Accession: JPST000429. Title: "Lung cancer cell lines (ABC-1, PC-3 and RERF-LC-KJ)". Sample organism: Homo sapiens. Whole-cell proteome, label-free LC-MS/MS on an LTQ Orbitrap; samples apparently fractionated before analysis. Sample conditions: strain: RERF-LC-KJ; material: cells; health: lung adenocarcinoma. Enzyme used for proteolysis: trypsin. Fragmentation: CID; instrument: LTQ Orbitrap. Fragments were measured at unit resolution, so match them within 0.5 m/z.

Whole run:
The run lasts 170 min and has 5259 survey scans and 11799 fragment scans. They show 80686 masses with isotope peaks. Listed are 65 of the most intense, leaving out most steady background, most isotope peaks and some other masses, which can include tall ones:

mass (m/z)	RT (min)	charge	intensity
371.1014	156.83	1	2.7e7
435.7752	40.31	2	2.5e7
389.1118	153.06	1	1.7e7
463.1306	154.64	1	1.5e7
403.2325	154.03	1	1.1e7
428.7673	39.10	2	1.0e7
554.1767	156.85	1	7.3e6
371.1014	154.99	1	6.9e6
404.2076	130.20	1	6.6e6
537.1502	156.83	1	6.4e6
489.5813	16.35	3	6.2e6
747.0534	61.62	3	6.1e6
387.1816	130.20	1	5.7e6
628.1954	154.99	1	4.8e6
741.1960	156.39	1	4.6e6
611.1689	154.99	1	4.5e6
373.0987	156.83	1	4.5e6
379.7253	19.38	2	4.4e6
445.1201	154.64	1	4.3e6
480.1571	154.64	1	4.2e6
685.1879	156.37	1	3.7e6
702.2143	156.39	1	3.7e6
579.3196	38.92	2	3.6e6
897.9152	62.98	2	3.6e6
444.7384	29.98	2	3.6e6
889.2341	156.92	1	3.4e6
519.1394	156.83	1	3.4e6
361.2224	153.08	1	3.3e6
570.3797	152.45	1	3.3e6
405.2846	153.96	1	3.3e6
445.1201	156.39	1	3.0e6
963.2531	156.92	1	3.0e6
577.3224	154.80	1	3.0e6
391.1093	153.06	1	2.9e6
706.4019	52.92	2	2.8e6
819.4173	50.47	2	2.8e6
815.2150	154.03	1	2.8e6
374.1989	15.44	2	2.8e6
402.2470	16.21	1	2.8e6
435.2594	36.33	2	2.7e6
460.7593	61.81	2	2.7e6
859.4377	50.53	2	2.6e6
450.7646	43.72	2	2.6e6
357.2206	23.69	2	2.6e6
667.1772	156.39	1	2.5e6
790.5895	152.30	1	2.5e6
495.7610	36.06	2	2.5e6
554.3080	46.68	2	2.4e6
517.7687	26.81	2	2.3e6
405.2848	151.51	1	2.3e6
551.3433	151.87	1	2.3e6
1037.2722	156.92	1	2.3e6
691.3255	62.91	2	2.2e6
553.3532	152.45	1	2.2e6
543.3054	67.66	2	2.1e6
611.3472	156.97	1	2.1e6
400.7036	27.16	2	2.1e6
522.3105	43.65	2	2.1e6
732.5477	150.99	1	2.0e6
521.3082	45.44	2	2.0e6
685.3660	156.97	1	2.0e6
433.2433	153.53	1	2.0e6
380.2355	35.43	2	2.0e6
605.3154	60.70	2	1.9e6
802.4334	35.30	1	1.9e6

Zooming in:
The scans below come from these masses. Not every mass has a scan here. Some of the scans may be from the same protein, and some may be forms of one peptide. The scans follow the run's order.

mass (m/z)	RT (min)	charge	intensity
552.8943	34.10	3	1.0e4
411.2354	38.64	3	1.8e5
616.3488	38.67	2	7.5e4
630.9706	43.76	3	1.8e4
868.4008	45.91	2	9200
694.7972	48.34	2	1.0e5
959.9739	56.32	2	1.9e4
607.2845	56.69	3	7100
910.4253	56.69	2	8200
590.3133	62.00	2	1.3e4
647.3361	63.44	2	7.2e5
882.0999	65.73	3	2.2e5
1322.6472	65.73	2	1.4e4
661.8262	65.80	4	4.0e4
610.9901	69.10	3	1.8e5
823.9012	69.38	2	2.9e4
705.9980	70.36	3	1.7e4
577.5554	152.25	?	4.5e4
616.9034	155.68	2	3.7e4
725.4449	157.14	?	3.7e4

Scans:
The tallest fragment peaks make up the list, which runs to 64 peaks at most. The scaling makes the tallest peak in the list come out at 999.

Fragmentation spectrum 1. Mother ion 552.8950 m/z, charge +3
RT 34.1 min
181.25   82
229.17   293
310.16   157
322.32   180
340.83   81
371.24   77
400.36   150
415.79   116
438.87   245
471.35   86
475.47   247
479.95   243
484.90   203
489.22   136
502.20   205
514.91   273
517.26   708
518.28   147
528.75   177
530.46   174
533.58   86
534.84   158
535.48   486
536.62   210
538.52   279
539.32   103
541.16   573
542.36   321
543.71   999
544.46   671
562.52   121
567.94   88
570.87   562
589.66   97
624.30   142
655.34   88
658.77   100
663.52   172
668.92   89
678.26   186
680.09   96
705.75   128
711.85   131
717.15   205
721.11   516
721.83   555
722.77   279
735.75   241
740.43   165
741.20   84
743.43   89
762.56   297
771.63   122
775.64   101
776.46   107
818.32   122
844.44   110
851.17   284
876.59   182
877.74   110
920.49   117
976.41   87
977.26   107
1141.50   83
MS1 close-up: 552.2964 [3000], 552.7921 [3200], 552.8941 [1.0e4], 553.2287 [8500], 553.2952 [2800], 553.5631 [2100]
Marked peaks:
517.26 y4
340.83 y5++
721.11 y11++
771.63 y12++
977.26 b8
415.79 b7-H2O++
489.22 b8++ or a4
570.87 y9++ or b9++
518.28 y4 13C
Best match: DTYHPM(ox)SEYPTYH
Match probability: 40%
Other contenders: other, probability 60%
From: Mucin-1 (MUC1, P15941), if the peptide is right

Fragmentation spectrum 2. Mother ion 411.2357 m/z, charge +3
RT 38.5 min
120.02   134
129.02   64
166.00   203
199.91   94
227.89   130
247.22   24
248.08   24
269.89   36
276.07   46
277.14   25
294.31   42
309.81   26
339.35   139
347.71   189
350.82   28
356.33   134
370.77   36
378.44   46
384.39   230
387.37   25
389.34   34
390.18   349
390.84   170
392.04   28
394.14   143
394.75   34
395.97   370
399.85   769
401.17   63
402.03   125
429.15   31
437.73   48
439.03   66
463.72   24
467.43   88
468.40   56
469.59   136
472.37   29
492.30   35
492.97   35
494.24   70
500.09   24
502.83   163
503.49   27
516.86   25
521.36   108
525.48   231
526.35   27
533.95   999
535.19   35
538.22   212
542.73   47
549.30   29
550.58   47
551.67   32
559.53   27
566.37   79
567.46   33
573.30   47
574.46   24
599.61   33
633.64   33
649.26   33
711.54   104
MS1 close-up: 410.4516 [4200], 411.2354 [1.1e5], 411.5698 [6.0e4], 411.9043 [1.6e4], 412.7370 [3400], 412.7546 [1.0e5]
Marked peaks:
166.00 y1
538.22 y4
390.18 y6++
502.83 y8++
566.37 b5
347.71 b6++
395.97 b7++
469.59 b8++
533.95 b9++
356.33 b3 or b9+++
120.02 immonium F
567.46 b5 13C
Best match: NLKPIKPM(ox)QF
Match probability: 99%
From: Phosphoglycerate mutase 1 (PGAM1, P18669) (or a close relative)

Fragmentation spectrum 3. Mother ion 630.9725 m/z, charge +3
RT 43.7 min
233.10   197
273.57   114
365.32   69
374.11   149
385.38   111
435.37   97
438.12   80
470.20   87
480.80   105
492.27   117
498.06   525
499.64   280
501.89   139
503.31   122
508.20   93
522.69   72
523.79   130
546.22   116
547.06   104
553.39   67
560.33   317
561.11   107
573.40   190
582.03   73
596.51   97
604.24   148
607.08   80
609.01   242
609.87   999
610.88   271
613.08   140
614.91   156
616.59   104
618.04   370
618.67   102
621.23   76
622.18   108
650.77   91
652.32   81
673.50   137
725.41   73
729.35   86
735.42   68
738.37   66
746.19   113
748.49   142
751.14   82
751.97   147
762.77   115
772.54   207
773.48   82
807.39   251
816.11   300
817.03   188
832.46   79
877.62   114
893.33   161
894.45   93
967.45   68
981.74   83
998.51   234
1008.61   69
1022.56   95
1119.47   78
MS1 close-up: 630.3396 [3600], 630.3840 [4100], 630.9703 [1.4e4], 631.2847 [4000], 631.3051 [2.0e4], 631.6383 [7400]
Marked peaks:
503.31 y4
618.04 y5
746.19 y6
893.33 y7
1022.56 y8
1119.47 y9
560.33 y9++
673.50 y11++
816.11 y13++
582.03 y14+++
546.22 b4
273.57 b4++
772.54 b6
435.37 b7++
998.51 b8
499.64 b8++
573.40 b9++
729.35 y6-NH3
233.10 a2
773.48 b6 13C
894.45 y7 13C
Best match: M(ox)IERPEPEFQDLNEK
Match probability: 99%
From: Programmed cell death protein 10 (PDCD10, Q9BUL8)

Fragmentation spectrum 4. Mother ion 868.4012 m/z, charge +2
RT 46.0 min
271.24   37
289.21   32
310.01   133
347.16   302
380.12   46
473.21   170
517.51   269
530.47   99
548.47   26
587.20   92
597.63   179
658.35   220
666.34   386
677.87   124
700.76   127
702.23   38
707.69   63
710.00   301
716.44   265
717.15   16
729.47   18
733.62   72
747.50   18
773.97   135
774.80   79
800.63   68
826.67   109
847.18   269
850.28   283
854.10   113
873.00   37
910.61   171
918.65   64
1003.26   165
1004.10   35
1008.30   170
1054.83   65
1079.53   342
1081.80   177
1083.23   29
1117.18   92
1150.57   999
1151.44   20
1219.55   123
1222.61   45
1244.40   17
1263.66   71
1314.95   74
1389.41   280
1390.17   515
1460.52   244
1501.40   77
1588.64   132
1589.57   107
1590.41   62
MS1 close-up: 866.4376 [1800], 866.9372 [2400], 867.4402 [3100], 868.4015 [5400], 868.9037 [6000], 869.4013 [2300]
Marked peaks:
347.16 y3
517.51 y5
733.62 y7
1008.30 y9
1079.53 y10
1150.57 y11
1263.66 y12
773.97 y15++
473.21 b4
1003.26 b9
1219.55 b11
1389.41 b13
1460.52 b14
716.44 y14++ or y7-NH3
1004.10 b9 13C
1151.44 y11 13C
Best match: (ac)-M(ox)DPALAAQM(ox)SEAVAEK
Match probability: 99%
From: StAR-related lipid transfer protein 5 (STARD5, Q9NSY2)

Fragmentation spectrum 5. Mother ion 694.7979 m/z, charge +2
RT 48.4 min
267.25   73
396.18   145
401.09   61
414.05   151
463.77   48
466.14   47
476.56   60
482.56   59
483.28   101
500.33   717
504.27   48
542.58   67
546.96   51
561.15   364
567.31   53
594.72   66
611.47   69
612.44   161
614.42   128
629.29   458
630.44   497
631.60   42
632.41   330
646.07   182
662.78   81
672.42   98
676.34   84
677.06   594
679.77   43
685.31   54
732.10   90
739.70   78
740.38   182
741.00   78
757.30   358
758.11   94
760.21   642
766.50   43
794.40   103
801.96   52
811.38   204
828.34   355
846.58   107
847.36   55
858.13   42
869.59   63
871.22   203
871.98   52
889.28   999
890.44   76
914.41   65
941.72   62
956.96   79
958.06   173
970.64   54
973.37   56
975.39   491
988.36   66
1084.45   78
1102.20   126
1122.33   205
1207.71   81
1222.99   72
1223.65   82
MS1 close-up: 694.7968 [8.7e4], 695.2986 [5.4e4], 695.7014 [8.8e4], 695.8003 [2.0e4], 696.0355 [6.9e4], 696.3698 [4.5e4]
Marked peaks:
414.05 y3
632.41 y5
760.21 y6
889.28 y7
988.36 y8
1102.20 y9
401.09 b4
500.33 b5
629.29 b6
757.30 b7
975.39 b9
1122.33 b10
1223.65 b11
396.18 y3-H2O
871.22 y7-H2O
1084.45 y9-H2O
483.28 b5-NH3
740.38 b7-NH3
758.11 b7 13C
890.44 y7 13C
Best match: NATNVEQSMFTM(ox)
Match probability: 35%
Other contenders: NATNVEQSFMTM(ox), probability 35%; other, probability 30%
The peaks leave doubt about the order of one residue pair.

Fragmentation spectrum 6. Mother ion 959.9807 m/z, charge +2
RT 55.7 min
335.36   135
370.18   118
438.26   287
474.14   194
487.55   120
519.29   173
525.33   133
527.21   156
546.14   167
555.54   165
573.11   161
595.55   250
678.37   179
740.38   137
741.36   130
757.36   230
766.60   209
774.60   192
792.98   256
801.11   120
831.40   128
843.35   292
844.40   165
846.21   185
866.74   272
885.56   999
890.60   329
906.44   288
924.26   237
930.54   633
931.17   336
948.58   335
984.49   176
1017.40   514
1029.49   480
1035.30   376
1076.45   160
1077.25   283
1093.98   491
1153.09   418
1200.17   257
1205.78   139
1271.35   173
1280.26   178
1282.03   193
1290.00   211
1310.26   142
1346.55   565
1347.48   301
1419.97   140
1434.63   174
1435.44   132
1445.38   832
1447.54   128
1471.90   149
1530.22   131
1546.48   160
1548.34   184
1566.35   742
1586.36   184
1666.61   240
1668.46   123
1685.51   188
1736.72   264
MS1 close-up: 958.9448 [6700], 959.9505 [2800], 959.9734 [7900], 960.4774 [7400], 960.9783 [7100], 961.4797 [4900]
Marked peaks:
335.36 y3
595.55 y5
843.35 y7
930.54 y8
1029.49 y9
1346.55 y12
1445.38 y13
1546.48 y14
474.14 b5
890.60 b9
1076.45 b11
678.37 y6-H2O
757.36 b8-H2O
573.11 b6 or y10++
844.40 y7 13C
1347.48 y12 13C
Best match: VATTTVSDDVSM(ox)TFITSK
Match probability: 90%
From: Eukaryotic translation initiation factor 3 subunit G (EIF3G, O75821)

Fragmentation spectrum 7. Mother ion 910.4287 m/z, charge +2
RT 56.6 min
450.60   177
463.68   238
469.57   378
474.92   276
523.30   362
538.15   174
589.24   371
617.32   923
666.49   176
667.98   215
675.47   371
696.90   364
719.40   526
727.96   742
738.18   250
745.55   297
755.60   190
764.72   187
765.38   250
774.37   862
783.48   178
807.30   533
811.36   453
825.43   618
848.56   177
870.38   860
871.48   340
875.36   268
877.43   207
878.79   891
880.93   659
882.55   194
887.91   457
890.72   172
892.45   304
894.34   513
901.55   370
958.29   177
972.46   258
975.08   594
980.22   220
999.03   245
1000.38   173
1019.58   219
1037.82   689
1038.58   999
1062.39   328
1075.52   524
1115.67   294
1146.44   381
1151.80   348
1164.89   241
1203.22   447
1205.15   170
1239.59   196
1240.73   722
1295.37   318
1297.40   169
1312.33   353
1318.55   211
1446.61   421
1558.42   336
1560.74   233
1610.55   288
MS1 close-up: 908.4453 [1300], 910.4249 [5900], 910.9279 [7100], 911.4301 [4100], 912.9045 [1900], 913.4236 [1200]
Marked peaks:
617.32 y5
745.55 y6
1037.82 y8
523.30 b4
783.48 b6
1075.52 b8
1019.58 y8-H2O
765.38 b6-H2O
901.55 precursor-H2O++
Best match: M(ox)VEM(ox)FLEYQNQISR
Match probability: 90%
From: Kinetochore protein Spc25 (SPC25, Q9HBM1)

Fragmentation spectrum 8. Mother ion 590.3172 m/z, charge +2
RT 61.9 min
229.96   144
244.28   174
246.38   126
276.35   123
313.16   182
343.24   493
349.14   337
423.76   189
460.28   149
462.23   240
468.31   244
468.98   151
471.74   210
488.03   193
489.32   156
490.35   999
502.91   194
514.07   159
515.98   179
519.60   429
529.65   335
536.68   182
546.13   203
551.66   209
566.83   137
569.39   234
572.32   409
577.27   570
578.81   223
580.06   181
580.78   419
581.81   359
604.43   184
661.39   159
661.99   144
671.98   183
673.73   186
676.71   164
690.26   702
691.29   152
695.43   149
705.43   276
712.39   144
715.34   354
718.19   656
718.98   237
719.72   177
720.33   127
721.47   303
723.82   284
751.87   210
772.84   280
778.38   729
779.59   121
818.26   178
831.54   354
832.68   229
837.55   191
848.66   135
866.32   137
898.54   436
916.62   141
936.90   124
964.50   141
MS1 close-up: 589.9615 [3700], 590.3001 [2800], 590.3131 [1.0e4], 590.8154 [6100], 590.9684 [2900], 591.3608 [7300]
Marked peaks:
343.24 y3
490.35 y4
718.19 y6
831.54 y7
349.14 b3
462.23 b4
577.27 b5
690.26 b6
837.55 b7
691.29 b6 13C
832.68 y7 13C
Best match: YGQLDIFPAR
Match probability: 98%
From: Mucin-1 (MUC1, P15941)

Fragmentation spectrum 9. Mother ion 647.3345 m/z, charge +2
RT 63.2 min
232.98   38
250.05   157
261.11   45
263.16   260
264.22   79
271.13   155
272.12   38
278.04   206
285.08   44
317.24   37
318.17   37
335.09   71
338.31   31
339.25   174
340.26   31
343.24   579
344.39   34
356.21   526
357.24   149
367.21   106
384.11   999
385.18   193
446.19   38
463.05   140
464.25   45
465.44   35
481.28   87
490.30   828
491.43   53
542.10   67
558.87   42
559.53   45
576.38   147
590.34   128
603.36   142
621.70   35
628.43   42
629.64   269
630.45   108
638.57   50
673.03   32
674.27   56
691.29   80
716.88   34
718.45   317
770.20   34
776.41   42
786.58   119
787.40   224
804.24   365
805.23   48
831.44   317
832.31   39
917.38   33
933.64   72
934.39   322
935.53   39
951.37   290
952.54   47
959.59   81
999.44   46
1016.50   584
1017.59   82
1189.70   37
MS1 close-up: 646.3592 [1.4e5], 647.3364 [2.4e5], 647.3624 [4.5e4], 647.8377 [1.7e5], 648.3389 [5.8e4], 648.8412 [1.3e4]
Relative to scan 8, the neutral mass is about 114.03 Da heavier. The peaks in common include scan 8's y3, y4, y6 and y7. Moved by the same mass: scan 8's b3 to 463.05 (b4 here), b4 to 576.38 (b5 here), b5 to 691.29 (b6 here), b6 to 804.24 (b7 here), b7 to 951.37 (b8 here).
Marked peaks:
343.24 y3
490.30 y4
603.36 y5
718.45 y6
831.44 y7
959.59 y8
1016.50 y9
590.34 y10++
278.04 b2
335.09 b3
463.05 b4
576.38 b5
691.29 b6
804.24 b7
951.37 b8
999.44 y9-NH3
261.11 b2-NH3
317.24 b3-H2O
318.17 b3-NH3
446.19 b4-NH3
674.27 b6-NH3
787.40 b7-NH3
934.39 b8-NH3
250.05 a2
776.41 a7
464.25 b4 13C
491.43 y4 13C
805.23 b7 13C
832.31 y7 13C
935.53 b8-NH3 13C
952.54 b8 13C
1017.59 y9 13C
Best match: NYGQLDIFPAR
Match probability: 99%
From: Mucin-1 (MUC1, P15941)

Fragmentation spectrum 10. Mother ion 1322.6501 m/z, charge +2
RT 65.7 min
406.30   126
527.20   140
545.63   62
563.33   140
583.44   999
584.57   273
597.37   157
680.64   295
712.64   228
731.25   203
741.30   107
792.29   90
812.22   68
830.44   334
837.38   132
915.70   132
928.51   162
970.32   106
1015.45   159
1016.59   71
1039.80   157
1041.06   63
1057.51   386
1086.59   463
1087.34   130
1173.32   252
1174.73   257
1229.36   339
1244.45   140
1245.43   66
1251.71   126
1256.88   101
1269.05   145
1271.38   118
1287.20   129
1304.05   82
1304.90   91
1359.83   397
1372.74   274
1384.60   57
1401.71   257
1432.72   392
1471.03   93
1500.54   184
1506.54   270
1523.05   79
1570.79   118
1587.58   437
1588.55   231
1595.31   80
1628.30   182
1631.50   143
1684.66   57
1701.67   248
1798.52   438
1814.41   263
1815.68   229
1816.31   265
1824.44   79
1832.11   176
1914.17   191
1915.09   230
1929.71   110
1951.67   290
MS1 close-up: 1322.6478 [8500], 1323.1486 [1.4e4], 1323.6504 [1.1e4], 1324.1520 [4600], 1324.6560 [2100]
Marked peaks:
583.44 y5
712.64 y6
1015.45 y9
1086.59 y10
1244.45 y12
1500.54 y15
1587.58 y16
1701.67 y17
1914.17 y19
731.25 b8
830.44 b9
1057.51 b11
1832.11 b20
1570.79 y16-NH3
1684.66 y17-NH3
527.20 b6-H2O
812.22 b9-H2O
584.57 y5 13C
1016.59 y9 13C
1245.43 y12 13C
1588.55 y16 13C
1915.09 y19 13C
Best match: PAGGDFGEVLNSAANASATTTEPLPEK
Match probability: 99%
From: Tumor protein D52 (TPD52, P55327)

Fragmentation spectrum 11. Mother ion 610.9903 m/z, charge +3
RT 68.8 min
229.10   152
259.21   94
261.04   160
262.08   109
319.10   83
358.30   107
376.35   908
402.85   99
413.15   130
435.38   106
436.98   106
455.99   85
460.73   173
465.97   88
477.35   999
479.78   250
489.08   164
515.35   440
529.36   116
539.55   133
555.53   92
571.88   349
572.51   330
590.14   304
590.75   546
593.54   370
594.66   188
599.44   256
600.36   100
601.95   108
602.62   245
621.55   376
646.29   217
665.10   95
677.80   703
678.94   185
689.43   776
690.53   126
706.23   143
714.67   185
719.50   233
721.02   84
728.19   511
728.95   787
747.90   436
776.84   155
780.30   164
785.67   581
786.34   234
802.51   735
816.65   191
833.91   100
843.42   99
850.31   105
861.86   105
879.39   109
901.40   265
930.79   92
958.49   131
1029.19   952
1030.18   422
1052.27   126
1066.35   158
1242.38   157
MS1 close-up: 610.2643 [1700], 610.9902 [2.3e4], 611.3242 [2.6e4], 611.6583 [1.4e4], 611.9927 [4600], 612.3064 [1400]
Marked peaks:
590.14 y5
689.43 y6
802.51 y7
602.62 y10++
958.49 b8
479.78 b8++
571.88 b10++
621.55 b11++
665.10 b12++
690.53 y6 13C
Best match: MASPQLC[+71.0371]RALVSAQWV
Match probability: 55%
Other contenders: other, probability 45%
From: 3-mercaptopyruvate sulfurtransferase (MPST, P25325), if the peptide is right

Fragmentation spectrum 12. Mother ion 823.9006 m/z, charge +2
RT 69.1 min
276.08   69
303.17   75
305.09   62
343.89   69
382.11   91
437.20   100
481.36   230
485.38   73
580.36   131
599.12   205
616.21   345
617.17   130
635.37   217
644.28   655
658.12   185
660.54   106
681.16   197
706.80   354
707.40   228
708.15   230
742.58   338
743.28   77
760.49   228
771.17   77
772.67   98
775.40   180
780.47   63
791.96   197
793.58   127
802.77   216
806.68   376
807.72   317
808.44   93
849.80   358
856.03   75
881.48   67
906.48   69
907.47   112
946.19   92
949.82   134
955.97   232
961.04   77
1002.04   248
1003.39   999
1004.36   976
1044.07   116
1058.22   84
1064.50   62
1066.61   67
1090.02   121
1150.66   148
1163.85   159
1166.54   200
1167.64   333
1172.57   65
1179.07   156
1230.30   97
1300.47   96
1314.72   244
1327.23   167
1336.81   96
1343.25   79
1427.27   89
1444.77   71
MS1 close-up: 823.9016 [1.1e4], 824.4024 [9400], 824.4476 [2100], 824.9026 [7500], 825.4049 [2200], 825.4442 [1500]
Marked peaks:
660.54 y5
906.48 y7
1003.39 y8
1166.54 y9
706.80 y11++
742.58 y12++
481.36 b4
644.28 b5
616.21 a5
1444.77 a12
Best match: YAVM(ox)YPVFNELER
Match probability: 99%
From: Programmed cell death protein 10 (PDCD10, Q9BUL8)

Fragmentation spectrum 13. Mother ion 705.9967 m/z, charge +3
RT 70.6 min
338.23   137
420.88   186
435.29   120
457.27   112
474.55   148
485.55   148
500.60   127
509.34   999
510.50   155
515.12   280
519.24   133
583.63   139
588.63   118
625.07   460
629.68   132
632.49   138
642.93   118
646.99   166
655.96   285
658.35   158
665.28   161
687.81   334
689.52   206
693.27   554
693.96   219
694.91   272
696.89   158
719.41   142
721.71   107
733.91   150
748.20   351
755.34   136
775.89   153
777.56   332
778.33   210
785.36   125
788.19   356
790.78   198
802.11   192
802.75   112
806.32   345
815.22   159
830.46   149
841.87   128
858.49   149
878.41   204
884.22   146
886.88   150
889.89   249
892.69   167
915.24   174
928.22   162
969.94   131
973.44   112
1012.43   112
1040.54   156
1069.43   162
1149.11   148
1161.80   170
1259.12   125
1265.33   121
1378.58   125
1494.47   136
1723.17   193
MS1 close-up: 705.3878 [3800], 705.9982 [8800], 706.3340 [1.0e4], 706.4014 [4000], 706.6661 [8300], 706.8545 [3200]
Marked peaks:
338.23 y2
509.34 y4
485.55 y8++
655.96 y11++
841.87 y14++
435.29 b3
693.27 b5
806.32 b6
625.07 b10++
1494.47 b12
748.20 b12++
889.89 b15++
646.99 y11-H2O++
689.52 b11-H2O++
665.28 a5
510.50 y4 13C
Best match: C[+71.0371]FIEEIPDETM[+15.9949]VIGNYR
Match probability: 90%
From: Transmembrane emp24 domain-containing protein 4 (TMED4, Q7Z7H5) (or a close relative)

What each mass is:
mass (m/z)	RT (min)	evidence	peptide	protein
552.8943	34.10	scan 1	DTYHPM(ox)SEYPTYH (only a guess)	MUC1, if the peptide is right
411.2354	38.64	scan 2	NLKPIKPM(ox)QF	PGAM1 (or a close relative)
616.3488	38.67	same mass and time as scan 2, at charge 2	NLKPIKPM(ox)QF	PGAM1 (or a close relative)
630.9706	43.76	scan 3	M(ox)IERPEPEFQDLNEK	PDCD10
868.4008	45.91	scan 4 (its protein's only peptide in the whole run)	(ac)-M(ox)DPALAAQM(ox)SEAVAEK	STARD5 (rests on one peptide)
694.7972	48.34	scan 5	NATNVEQSMFTM(ox) (only a guess)	-
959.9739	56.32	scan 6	VATTTVSDDVSM(ox)TFITSK	EIF3G
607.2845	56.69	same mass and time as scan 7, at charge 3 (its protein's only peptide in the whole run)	M(ox)VEM(ox)FLEYQNQISR	SPC25 (rests on one peptide)
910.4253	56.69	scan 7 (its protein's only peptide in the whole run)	M(ox)VEM(ox)FLEYQNQISR	SPC25 (rests on one peptide)
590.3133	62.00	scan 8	YGQLDIFPAR	MUC1
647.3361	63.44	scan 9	NYGQLDIFPAR	MUC1
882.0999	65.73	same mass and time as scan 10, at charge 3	PAGGDFGEVLNSAANASATTTEPLPEK	TPD52
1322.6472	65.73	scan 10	PAGGDFGEVLNSAANASATTTEPLPEK	TPD52
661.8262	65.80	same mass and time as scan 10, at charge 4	PAGGDFGEVLNSAANASATTTEPLPEK	TPD52
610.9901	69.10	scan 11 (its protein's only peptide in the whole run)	MASPQLC[+71.0371]RALVSAQWV (uncertain)	MPST, if the peptide is right (rests on one peptide)
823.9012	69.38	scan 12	YAVM(ox)YPVFNELER	PDCD10
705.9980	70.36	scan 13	C[+71.0371]FIEEIPDETM[+15.9949]VIGNYR	TMED4 (or a close relative)
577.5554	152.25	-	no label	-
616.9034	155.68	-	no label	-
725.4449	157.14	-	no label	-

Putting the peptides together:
- Scans 3 and 12: 2 peptides of Programmed cell death protein 10 (PDCD10, Q9BUL8). These scans cover residues 23-35 and 92-106 of its 212 residues.
- Scans 8 and 9: 2 peptides of Mucin-1 (MUC1, P15941). These scans cover residues 1190-1200 of its 1255 residues. Scan 1 may belong here too.